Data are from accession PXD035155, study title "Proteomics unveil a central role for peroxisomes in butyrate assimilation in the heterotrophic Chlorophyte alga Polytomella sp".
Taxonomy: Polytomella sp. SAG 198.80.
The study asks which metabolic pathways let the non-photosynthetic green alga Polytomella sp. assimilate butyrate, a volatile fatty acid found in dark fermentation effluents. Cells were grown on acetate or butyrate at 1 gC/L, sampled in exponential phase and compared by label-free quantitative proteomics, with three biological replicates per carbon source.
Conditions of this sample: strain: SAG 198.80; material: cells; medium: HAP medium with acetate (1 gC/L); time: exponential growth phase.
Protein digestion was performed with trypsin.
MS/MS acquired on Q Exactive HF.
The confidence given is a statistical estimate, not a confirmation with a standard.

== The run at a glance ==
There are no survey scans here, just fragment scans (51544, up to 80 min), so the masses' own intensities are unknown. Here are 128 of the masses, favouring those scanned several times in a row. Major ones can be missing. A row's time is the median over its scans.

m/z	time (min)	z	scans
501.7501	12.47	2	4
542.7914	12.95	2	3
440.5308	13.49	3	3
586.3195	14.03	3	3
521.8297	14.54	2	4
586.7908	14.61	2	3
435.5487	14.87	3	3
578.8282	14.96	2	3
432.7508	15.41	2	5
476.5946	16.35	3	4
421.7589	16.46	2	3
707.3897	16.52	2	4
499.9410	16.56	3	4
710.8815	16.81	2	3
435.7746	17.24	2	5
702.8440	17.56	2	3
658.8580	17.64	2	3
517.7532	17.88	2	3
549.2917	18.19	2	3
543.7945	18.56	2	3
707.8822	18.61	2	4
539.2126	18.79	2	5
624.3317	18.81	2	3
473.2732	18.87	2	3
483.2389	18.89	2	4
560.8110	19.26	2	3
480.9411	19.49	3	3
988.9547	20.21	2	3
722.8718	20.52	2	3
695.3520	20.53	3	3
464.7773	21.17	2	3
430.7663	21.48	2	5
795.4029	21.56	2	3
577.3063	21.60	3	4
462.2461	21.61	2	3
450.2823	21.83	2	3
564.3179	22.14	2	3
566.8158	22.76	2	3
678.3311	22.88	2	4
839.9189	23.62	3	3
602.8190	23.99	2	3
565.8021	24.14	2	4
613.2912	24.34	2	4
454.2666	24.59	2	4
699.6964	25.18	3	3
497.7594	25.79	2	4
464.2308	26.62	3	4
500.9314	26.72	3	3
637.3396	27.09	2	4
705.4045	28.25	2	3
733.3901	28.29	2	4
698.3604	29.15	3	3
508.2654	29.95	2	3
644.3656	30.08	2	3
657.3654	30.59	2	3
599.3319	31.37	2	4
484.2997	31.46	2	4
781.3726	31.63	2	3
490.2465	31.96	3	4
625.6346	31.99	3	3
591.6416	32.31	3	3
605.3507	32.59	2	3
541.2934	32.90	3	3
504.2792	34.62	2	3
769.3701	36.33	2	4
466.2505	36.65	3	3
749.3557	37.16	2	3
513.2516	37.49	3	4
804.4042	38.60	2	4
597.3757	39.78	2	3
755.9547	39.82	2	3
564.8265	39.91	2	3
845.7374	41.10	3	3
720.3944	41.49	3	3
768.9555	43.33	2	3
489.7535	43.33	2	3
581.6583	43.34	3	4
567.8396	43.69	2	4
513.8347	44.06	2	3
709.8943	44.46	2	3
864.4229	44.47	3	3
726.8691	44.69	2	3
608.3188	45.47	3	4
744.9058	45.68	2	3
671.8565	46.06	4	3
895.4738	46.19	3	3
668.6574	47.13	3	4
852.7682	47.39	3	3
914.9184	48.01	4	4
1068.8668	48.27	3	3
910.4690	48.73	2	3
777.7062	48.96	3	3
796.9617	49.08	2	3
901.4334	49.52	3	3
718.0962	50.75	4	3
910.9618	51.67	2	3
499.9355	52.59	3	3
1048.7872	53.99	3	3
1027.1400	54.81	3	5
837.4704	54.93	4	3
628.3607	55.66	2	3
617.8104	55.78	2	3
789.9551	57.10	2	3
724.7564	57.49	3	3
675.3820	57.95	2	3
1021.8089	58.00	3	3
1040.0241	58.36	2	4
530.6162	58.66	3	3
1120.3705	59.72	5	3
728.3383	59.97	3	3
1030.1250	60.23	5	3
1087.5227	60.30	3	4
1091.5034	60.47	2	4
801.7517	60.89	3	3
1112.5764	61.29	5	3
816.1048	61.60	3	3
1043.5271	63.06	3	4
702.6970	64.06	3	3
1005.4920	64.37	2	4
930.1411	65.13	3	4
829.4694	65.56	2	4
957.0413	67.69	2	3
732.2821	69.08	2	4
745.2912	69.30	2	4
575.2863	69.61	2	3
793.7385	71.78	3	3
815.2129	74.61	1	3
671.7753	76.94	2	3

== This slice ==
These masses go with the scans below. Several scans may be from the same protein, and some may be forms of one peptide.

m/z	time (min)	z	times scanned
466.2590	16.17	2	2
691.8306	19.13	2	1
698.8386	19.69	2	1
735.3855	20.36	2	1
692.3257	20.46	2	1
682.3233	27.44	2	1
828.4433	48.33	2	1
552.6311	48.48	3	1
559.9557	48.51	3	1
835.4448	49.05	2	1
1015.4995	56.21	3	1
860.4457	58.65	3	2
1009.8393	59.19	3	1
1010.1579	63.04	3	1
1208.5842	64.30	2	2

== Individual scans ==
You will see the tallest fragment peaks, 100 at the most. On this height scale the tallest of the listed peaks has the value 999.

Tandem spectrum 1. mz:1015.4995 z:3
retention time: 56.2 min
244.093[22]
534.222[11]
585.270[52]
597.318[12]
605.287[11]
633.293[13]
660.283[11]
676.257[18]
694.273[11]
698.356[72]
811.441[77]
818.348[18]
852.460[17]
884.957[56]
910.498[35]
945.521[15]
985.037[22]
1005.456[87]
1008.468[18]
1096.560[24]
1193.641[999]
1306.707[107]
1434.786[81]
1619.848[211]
Best candidate: N[+0.9840]GAYTGEVSADM[+15.9949]LVNAQIPWVILGHSER
Estimated probability: 85%
From: Plastid triose phosphate isomerase (A6XGS7, Polytomella parva)
Peaks accounted for:
585.270: y5
698.356: y6
811.441: y7
910.498: y8
1193.641: y10
597.318: y10^2
1306.707: y11
1434.786: y12
1619.848: y14
244.093: b3
694.273: b7
676.257: b7-H2O

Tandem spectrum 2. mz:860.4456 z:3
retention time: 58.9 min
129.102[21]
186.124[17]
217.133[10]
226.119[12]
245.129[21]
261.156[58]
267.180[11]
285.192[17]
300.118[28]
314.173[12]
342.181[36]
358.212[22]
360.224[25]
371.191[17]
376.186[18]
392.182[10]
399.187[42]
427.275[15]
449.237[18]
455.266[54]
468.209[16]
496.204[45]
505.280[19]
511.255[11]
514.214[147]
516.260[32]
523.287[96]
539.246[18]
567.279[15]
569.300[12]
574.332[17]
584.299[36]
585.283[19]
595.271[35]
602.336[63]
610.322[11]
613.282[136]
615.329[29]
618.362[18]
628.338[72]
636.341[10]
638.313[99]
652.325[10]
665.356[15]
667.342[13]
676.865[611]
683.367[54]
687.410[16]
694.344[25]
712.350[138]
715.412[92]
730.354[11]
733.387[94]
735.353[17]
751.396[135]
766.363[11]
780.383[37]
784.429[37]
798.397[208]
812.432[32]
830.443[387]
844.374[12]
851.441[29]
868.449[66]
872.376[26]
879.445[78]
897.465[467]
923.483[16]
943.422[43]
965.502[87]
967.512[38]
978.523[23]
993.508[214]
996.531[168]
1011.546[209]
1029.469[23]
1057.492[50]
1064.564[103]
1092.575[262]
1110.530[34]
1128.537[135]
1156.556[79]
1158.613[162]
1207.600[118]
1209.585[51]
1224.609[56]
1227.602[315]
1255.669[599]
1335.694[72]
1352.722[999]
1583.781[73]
Best candidate: GKVPSDVDVVC[+57.0215]APPFLFLDYVNK
Estimated probability: 99%
From: Plastid triose phosphate isomerase (A6XGS7, Polytomella parva)
Peaks accounted for:
261.156: y2
360.224: y3
523.287: y4
638.313: y5
751.396: y6
1011.546: y8
1158.613: y9
1255.669: y10
628.338: y10^2
1352.722: y11
676.865: y11^2
1583.781: y13
186.124: b2
285.192: b3
584.299: b6
683.367: b7
798.397: b8
897.465: b9
449.237: b9^2
996.531: b10
1156.556: b11
1227.602: b12
129.102: y1-H2O
733.387: y6-H2O
1335.694: y11-NH3
267.180: b3-H2O
567.279: b6-NH3
665.356: b7-H2O
780.383: b8-H2O
978.523: b10-H2O
1209.585: b12-H2O
217.133: internal PF-CO
245.129: internal PF
300.118: internal PSD
314.173: internal VDV
342.181: internal PPF
358.212: internal PFL
376.186: internal FLD
392.182: internal LDY
399.187: internal VPSD
455.266: internal PPFL
505.280: internal PFLF
514.214: internal PSDVD
539.246: internal FLDY
602.336: internal PPFLF
613.282: internal PSDVDV
618.362: internal PFLFL
715.412: internal PPFLFL

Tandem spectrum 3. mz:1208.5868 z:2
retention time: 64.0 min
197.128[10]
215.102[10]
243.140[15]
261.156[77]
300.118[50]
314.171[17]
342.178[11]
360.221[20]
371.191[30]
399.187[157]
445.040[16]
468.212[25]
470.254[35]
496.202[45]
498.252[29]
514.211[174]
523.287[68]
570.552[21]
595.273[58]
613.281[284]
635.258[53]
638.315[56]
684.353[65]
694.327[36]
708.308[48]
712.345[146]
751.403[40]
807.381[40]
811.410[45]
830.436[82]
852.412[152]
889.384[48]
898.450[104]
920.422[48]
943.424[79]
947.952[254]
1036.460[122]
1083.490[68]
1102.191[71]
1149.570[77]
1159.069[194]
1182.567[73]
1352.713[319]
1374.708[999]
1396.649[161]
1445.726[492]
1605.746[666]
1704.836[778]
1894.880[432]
Best candidate: no peptide assigned

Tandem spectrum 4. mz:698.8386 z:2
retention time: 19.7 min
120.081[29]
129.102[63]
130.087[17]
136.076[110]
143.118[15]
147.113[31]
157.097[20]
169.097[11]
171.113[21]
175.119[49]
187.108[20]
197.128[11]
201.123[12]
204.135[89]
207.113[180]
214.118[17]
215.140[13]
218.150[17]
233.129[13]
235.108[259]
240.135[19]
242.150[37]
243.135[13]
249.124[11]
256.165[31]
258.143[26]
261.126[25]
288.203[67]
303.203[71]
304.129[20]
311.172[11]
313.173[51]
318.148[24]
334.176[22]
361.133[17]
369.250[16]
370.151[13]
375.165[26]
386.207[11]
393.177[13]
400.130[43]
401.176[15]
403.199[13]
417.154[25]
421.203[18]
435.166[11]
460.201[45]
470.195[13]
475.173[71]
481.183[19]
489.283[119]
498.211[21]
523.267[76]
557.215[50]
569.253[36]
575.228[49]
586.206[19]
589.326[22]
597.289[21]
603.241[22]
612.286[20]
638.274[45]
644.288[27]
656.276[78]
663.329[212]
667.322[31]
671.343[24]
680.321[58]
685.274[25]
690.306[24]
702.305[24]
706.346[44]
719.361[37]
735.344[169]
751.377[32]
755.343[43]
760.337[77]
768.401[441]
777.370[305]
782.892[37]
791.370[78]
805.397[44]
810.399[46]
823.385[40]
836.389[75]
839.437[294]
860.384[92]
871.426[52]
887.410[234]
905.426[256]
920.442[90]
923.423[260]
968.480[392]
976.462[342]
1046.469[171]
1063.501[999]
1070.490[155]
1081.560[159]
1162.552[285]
Best candidate: YAVSAQNC[+71.0371]WVGK
Estimated probability: 75%
From: Plastid triose phosphate isomerase (A6XGS7, Polytomella parva), if the peptide is right
Peaks accounted for:
147.113: y1
204.135: y2
303.203: y3
489.283: y4
663.329: y5
777.370: y6
905.426: y7
976.462: y8
1063.501: y9
1162.552: y10
235.108: b2
334.176: b3
421.203: b4
129.102: y1-H2O
130.087: y1-NH3
187.108: y2-NH3
760.337: y6-NH3
1046.469: y9-NH3
403.199: b4-H2O
207.113: a2
143.118: internal AV-CO
157.097: internal VG
171.113: internal AV
240.135: internal AVS-H2O
258.143: internal AVS
361.133: internal C[+71.0371]W
401.176: internal SAQN
417.154: internal QNC[+71.0371]
460.201: internal C[+71.0371]WV
475.173: internal NC[+71.0371]W
136.076: imm(Y)

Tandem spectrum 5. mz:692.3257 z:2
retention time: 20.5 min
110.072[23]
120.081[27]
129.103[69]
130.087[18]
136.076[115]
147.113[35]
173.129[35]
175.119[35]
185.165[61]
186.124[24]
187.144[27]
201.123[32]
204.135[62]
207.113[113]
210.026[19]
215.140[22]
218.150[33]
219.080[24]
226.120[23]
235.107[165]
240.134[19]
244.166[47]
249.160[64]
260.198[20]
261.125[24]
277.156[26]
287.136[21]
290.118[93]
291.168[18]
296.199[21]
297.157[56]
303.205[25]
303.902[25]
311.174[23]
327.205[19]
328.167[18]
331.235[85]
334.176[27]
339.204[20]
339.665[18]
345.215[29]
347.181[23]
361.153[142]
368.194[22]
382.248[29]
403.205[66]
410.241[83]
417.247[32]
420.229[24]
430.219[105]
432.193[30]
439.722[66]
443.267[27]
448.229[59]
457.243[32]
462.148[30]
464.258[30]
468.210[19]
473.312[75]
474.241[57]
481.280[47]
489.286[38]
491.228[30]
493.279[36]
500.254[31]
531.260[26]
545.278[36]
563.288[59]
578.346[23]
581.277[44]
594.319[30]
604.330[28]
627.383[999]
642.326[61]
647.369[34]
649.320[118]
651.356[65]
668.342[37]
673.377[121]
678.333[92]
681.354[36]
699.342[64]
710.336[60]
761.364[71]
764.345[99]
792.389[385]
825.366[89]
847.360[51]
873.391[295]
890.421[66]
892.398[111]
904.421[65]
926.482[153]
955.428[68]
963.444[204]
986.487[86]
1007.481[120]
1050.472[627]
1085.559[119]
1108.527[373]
Best candidate: YAVSAQN[+0.9840]C[+57.0215]WVGK
Estimated probability: 99%
From: Plastid triose phosphate isomerase (A6XGS7, Polytomella parva)
Peaks accounted for:
147.113: y1
204.135: y2
303.205: y3
489.286: y4
649.320: y5
764.345: y6
892.398: y7
963.444: y8
1050.472: y9
235.107: b2
334.176: b3
129.103: y1-H2O
130.087: y1-NH3
186.124: y2-H2O
403.205: b4-H2O
474.241: b5-H2O
207.113: a2
287.136: internal SAQ
462.148: internal N[+0.9840]C[+57.0215]W
136.076: imm(Y)

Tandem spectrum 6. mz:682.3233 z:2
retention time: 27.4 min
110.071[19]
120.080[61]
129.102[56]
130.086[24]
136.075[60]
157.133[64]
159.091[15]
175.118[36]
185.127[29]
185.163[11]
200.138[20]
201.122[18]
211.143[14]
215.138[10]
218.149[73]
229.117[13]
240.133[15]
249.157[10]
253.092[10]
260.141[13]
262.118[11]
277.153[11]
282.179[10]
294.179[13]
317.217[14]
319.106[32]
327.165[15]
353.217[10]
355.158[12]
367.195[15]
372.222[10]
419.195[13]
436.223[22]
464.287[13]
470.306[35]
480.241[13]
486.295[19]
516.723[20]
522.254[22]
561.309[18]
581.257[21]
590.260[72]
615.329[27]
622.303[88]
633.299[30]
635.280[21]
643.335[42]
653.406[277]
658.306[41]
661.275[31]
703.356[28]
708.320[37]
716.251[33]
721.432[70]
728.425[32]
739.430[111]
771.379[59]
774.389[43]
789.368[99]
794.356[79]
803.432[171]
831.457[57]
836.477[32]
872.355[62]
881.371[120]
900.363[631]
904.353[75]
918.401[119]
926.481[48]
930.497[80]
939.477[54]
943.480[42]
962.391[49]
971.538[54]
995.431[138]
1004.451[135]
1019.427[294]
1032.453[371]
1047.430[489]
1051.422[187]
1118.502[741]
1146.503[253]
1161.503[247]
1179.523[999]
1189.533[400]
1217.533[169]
Best candidate: AIFNESSEFVAK plus a sodium ion in place of a proton (+21.982 Da), site not determined
Estimated probability: 90%
From: Plastid triose phosphate isomerase (A6XGS7, Polytomella parva)
Peaks accounted for:
218.149: y2
317.217: y3
464.287: y4
789.368: y7
918.401: y8
1032.453: y9
516.723: y9^2
1179.523: y10
590.260: y10^2
185.127: b2
900.363: b8
1047.430: b9
1146.503: b10
1217.533: b11
129.102: y1-H2O
130.086: y1-NH3
200.138: y2-H2O
201.122: y2-NH3
1161.503: y10-H2O
581.257: y10-H2O^2
157.133: a2
1118.502: a10
1189.533: a11
262.118: internal FN
120.080: imm(F)

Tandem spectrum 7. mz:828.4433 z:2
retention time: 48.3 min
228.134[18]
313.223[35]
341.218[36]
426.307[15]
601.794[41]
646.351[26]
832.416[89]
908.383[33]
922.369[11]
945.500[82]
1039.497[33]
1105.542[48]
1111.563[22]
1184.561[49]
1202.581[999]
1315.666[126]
Best candidate: GLGIIPC[+57.0215]IGETLEQR
Estimated probability: 99%
From: Plastid triose phosphate isomerase (A6XGS7, Polytomella parva)
Peaks accounted for:
646.351: y5
832.416: y7
945.500: y8
1202.581: y10
601.794: y10^2
1315.666: y11
228.134: b3
341.218: b4
1184.561: y10-H2O
313.223: a4

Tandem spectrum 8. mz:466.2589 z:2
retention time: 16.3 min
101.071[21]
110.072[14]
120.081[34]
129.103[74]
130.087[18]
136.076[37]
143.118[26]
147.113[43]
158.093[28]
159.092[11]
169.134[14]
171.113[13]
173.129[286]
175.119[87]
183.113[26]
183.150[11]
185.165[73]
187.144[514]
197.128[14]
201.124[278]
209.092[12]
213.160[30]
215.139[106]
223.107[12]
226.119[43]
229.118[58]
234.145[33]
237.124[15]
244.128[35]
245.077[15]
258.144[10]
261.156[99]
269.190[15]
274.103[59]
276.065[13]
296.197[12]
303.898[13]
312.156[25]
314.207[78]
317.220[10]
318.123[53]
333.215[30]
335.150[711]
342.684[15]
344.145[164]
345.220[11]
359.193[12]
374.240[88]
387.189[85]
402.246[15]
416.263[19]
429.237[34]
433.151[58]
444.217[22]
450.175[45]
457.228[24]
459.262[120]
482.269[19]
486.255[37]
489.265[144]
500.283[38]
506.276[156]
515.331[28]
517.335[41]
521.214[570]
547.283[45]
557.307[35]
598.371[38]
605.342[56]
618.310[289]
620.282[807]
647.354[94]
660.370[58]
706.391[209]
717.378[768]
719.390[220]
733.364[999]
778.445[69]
Best candidate: TLVEDLNK
Estimated probability: 99%
From: Plastid triose phosphate isomerase (A6XGS7, Polytomella parva)
Peaks accounted for:
147.113: y1
261.156: y2
374.240: y3
489.265: y4
618.310: y5
717.378: y6
359.193: y6^2
215.139: b2
314.207: b3
129.103: y1-H2O
130.087: y1-NH3
244.128: y2-NH3
197.128: b2-H2O
296.197: b3-H2O
187.144: a2
344.145: internal VED
457.228: internal LVED

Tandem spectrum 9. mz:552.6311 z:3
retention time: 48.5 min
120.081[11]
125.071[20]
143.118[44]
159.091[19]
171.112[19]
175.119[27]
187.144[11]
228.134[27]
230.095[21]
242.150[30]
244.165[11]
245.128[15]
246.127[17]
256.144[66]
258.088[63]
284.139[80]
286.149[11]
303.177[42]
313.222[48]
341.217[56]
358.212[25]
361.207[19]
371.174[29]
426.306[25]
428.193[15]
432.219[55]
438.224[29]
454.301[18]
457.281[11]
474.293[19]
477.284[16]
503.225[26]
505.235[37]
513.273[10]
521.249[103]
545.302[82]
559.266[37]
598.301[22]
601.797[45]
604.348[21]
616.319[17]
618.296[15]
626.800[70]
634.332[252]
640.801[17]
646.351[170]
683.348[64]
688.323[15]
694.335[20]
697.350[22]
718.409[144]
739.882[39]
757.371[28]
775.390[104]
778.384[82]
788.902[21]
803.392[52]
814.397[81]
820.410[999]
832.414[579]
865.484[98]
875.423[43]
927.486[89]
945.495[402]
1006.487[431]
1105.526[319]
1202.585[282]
The same neutral mass as scan 7, in a different charge state and at about the same time. Shared peaks include that scan's b3, b4, y5, y7, y8, y10 and y10^2.
Best candidate: GLGIIPC[+57.0215]IGETLEQR
Estimated probability: 99%
From: Plastid triose phosphate isomerase (A6XGS7, Polytomella parva)
Peaks accounted for:
175.119: y1
303.177: y2
432.219: y3
545.302: y4
646.351: y5
775.390: y6
832.414: y7
945.495: y8
1105.526: y9
1202.585: y10
601.797: y10^2
171.112: b2
228.134: b3
341.217: b4
454.301: b5
286.149: y2-NH3
814.397: y7-H2O
927.486: y8-H2O
143.118: a2
313.222: a4
426.306: a5
230.095: internal PC[+57.0215]-CO
258.088: internal PC[+57.0215]
371.174: internal IPC[+57.0215]
428.193: internal PC[+57.0215]IG

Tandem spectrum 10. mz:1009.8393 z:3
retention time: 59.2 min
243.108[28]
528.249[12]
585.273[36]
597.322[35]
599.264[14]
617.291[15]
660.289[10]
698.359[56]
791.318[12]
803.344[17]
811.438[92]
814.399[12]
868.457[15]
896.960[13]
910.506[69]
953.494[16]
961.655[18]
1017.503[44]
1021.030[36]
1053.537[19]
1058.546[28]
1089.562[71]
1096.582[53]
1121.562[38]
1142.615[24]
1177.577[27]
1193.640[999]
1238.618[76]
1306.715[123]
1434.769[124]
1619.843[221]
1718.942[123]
Relative to scan 1, this peptide measures about 16.98 Da lighter. Recurring here: scan 1's y6, y7, y8, y10, y10^2, y11, y12 and y14.
Best candidate: NGAYTGEVSADMLVNAQIPWVILGHSER
Estimated probability: 90%
From: Plastid triose phosphate isomerase (A6XGS7, Polytomella parva)
Peaks accounted for:
528.249: y4
585.273: y5
698.359: y6
811.438: y7
910.506: y8
1096.582: y9
1193.640: y10
597.322: y10^2
1306.715: y11
1434.769: y12
1619.843: y14
1718.942: y15
243.108: b3

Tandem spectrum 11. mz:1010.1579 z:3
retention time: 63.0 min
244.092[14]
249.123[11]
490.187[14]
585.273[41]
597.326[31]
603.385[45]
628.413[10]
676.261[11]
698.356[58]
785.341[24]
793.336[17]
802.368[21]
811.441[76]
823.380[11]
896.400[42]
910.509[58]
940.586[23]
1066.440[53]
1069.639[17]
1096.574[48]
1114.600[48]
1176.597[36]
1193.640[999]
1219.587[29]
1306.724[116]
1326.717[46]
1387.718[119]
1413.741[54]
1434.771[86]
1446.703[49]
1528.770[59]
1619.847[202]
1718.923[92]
Against scan 10, this peptide measures about 0.96 Da heavier. The peaks in common include that scan's y8, y9, y10, y10^2, y11, y12, y14 and y15.
Best candidate: N[+0.9840]GAYTGEVSADMLVNAQIPWVILGHSER
Estimated probability: 85%
From: Plastid triose phosphate isomerase (A6XGS7, Polytomella parva)
Peaks accounted for:
585.273: y5
698.356: y6
811.441: y7
910.509: y8
1096.574: y9
1193.640: y10
597.326: y10^2
1306.724: y11
1434.771: y12
1619.847: y14
1718.923: y15
244.092: b3
793.336: b8
1066.440: b11
490.187: b5-H2O
676.261: b7-H2O

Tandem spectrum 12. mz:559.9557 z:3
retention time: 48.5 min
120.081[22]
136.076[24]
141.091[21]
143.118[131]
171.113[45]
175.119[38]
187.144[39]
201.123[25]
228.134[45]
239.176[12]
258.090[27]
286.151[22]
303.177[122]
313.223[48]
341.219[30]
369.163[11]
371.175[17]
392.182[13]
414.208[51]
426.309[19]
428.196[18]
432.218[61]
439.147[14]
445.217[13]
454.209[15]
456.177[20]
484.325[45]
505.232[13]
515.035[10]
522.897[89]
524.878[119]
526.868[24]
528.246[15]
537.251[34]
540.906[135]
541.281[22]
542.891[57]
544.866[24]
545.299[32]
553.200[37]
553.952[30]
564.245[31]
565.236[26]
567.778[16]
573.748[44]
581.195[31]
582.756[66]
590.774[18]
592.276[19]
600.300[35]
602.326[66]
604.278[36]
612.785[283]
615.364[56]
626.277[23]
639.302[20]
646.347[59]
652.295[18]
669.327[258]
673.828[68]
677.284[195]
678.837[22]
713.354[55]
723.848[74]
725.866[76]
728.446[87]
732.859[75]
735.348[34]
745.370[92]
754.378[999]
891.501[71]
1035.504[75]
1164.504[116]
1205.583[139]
Compared with scan 7, this peptide measures about 21.97 Da heavier. Recurring here: scan 7's b3, b4 and y5. Moved by the same mass, divided by the ion's charge: scan 7's y10^2 to 612.785.
Best candidate: GLGIIPC[+57.0215]IGETLEQR with a sodium ion in place of a proton (+21.982 Da); the site is not settled
Estimated probability: 90%
From: Plastid triose phosphate isomerase (A6XGS7, Polytomella parva)
Peaks accounted for:
175.119: y1
303.177: y2
432.218: y3
545.299: y4
646.347: y5
612.785: y10^2
669.327: y11^2
725.866: y12^2
754.378: y13^2
171.113: b2
228.134: b3
341.219: b4
286.151: y2-NH3
414.208: y3-H2O
604.278: y10-NH3^2
745.370: y13-H2O^2
143.118: a2
313.223: a4
553.952: prec-H2O^3
258.090: internal PC[+57.0215]
371.175: internal IPC[+57.0215]
428.196: internal PC[+57.0215]IG

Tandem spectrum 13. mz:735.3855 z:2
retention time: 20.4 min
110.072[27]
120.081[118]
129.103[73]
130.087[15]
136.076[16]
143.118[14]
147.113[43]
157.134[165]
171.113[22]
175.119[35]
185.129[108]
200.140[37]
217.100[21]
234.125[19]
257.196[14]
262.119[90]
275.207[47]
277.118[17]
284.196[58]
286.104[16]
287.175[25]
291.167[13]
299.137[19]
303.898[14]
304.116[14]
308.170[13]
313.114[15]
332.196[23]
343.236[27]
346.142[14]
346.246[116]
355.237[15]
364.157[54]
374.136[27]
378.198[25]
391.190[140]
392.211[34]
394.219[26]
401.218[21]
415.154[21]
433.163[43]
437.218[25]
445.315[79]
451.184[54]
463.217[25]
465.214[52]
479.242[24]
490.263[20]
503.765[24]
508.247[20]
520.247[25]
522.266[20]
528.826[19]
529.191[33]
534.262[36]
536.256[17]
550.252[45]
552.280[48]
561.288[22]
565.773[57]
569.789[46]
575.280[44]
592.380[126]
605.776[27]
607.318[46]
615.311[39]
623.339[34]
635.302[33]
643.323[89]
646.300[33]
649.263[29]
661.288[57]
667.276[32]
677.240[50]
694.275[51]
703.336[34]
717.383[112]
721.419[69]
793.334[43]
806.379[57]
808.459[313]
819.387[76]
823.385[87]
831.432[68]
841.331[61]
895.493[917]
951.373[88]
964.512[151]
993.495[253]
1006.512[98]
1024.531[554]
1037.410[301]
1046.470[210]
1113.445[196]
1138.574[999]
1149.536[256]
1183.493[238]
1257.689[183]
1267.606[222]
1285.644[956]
Against scan 6, this peptide measures about 106.12 Da heavier. The peaks in common include that scan's b2. Shifted by that mass, divided by the ion's charge: scan 6's y7 to 895.493 (y8 here), y8 to 1024.531 (y9 here), y9 to 1138.574 (y10 here), y9^2 to 569.789 (y10^2 here), y10 to 1285.644 (y11 here).
Best candidate: AIFNESSEFVAKK
Estimated probability: 99%
From: Plastid triose phosphate isomerase (A6XGS7, Polytomella parva)
Peaks accounted for:
147.113: y1
275.207: y2
346.246: y3
445.315: y4
592.380: y5
721.419: y6
808.459: y7
895.493: y8
1024.531: y9
1138.574: y10
569.789: y10^2
1285.644: y11
643.323: y11^2
185.129: b2
332.196: b3
575.280: b5
129.103: y1-H2O
130.087: y1-NH3
257.196: y2-H2O
1006.512: y9-H2O
503.765: y9-H2O^2
157.134: a2
143.118: internal VA-CO
171.113: internal VA
200.140: internal AK
234.125: internal FN-CO
262.119: internal FN
277.118: internal EF
286.104: internal ESS-H2O
304.116: internal ESS
451.184: internal SSEF
463.217: internal SEFV
120.081: imm(F)

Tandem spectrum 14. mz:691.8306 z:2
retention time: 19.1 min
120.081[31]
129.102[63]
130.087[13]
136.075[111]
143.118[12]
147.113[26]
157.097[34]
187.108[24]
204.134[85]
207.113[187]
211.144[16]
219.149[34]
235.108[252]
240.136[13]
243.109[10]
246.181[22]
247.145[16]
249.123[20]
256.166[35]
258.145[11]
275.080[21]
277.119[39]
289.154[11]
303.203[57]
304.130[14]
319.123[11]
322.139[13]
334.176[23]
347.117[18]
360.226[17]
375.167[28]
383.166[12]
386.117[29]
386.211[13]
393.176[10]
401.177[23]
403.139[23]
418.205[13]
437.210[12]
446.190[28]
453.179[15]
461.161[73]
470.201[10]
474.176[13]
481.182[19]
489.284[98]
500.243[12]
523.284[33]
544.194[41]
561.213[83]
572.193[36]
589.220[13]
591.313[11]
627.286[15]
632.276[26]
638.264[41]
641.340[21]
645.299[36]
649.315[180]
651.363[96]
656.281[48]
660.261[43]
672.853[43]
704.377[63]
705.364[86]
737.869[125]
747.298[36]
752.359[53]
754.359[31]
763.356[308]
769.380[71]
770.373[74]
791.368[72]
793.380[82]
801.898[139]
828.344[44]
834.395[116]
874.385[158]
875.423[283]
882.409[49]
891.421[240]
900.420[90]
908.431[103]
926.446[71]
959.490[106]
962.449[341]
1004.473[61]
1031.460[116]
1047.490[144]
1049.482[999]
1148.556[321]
Relative to scan 5, this peptide measures about 0.99 Da lighter. Shared peaks include scan 5's b2, b3, y1, y2, y3, y4 and y5. Moved by the same mass: that scan's y6 to 763.356, y7 to 891.421, y8 to 962.449, y9 to 1049.482.
Best candidate: YAVSAQNC[+57.0215]WVGK
Estimated probability: 99%
From: Plastid triose phosphate isomerase (A6XGS7, Polytomella parva)
Peaks accounted for:
147.113: y1
204.134: y2
303.203: y3
489.284: y4
649.315: y5
763.356: y6
891.421: y7
962.449: y8
1049.482: y9
1148.556: y10
235.108: b2
334.176: b3
129.102: y1-H2O
130.087: y1-NH3
187.108: y2-NH3
874.385: y7-NH3
207.113: a2
157.097: internal VG
240.136: internal AVS-H2O
243.109: internal QN
258.145: internal AVS
275.080: internal NC[+57.0215]
319.123: internal C[+57.0215]W-CO
347.117: internal C[+57.0215]W
401.177: internal SAQN
403.139: internal QNC[+57.0215]
446.190: internal C[+57.0215]WV
461.161: internal NC[+57.0215]W
474.176: internal AQNC[+57.0215]
589.220: internal QNC[+57.0215]W
136.075: imm(Y)

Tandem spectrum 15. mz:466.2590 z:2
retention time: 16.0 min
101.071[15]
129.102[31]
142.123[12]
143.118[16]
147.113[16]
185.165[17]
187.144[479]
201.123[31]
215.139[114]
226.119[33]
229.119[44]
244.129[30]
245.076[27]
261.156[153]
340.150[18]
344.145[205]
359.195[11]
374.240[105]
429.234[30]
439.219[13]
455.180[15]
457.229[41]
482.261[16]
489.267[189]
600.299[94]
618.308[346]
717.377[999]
The same precursor as scan 8 and at about the same time. Recurring here: scan 8's b2, y1, y2, y3, y4, y5, y6 and y6^2.
Best candidate: TLVEDLNK
Estimated probability: 99%
From: Plastid triose phosphate isomerase (A6XGS7, Polytomella parva)
Peaks accounted for:
147.113: y1
261.156: y2
374.240: y3
489.267: y4
618.308: y5
717.377: y6
359.195: y6^2
215.139: b2
129.102: y1-H2O
244.129: y2-NH3
600.299: y5-H2O
187.144: a2
201.123: internal VE-CO
229.119: internal VE
245.076: internal ED
344.145: internal VED
457.229: internal LVED

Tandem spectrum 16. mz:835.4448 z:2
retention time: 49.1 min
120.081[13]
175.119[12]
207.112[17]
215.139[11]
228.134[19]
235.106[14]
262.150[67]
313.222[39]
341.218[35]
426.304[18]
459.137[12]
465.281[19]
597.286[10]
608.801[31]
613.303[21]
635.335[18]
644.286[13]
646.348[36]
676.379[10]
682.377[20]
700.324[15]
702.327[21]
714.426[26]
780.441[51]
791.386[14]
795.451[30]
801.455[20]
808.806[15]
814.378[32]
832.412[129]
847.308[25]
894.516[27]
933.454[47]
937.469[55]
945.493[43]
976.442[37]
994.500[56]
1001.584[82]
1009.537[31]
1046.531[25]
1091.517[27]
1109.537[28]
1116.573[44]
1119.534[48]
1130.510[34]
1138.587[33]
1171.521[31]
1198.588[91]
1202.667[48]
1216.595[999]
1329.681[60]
Against scan 7, the neutral mass is about 14.00 Da heavier. The peaks in common include that scan's b3, b4, y5, y7 and y8. Moved by the same mass, divided by the ion's charge: scan 7's y10 to 1216.595, y10^2 to 608.801, y11 to 1329.681.
Best candidate: GLGIIPC[+71.0371]IGETLEQR
Estimated probability: 90%
From: Plastid triose phosphate isomerase (A6XGS7, Polytomella parva)
Peaks accounted for:
175.119: y1
646.348: y5
832.412: y7
945.493: y8
1119.534: y9
1216.595: y10
608.801: y10^2
1329.681: y11
228.134: b3
341.218: b4
1198.588: y10-H2O
313.222: a4
215.139: internal TL

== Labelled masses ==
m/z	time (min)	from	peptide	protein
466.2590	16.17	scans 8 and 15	TLVEDLNK	Plastid triose phosphate isomerase (A6XGS7)
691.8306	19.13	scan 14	YAVSAQNC[+57.0215]WVGK	Plastid triose phosphate isomerase (A6XGS7)
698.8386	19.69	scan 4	YAVSAQNC[+71.0371]WVGK (uncertain)	Plastid triose phosphate isomerase (A6XGS7), if the peptide is right
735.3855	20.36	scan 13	AIFNESSEFVAKK	Plastid triose phosphate isomerase (A6XGS7)
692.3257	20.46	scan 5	YAVSAQN[+0.9840]C[+57.0215]WVGK	Plastid triose phosphate isomerase (A6XGS7)
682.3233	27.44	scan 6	AIFNESSEFVAK with a sodium ion in place of a proton (+21.982 Da); the site is not settled	Plastid triose phosphate isomerase (A6XGS7)
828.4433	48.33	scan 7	GLGIIPC[+57.0215]IGETLEQR	Plastid triose phosphate isomerase (A6XGS7)
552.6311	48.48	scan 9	GLGIIPC[+57.0215]IGETLEQR	Plastid triose phosphate isomerase (A6XGS7)
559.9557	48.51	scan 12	GLGIIPC[+57.0215]IGETLEQR + a sodium ion in place of a proton (+21.982 Da) (site open)	Plastid triose phosphate isomerase (A6XGS7)
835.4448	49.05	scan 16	GLGIIPC[+71.0371]IGETLEQR	Plastid triose phosphate isomerase (A6XGS7)
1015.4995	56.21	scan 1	N[+0.9840]GAYTGEVSADM[+15.9949]LVNAQIPWVILGHSER	Plastid triose phosphate isomerase (A6XGS7)
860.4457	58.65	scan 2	GKVPSDVDVVC[+57.0215]APPFLFLDYVNK	Plastid triose phosphate isomerase (A6XGS7)
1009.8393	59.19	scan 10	NGAYTGEVSADMLVNAQIPWVILGHSER	Plastid triose phosphate isomerase (A6XGS7)
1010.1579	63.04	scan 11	N[+0.9840]GAYTGEVSADMLVNAQIPWVILGHSER	Plastid triose phosphate isomerase (A6XGS7)
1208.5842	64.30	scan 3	unlabelled	-

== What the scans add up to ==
- Scans 1, 2, 5, 6, 7, 8, 9, 10, 11, 12, 13, 14, 15 and 16: 7 peptides of Plastid triose phosphate isomerase (A6XGS7, Polytomella parva). These scans cover residues 56-86, 93-132, 134-146 and 154-168 of its 226 residues. Scan 4 may belong here too.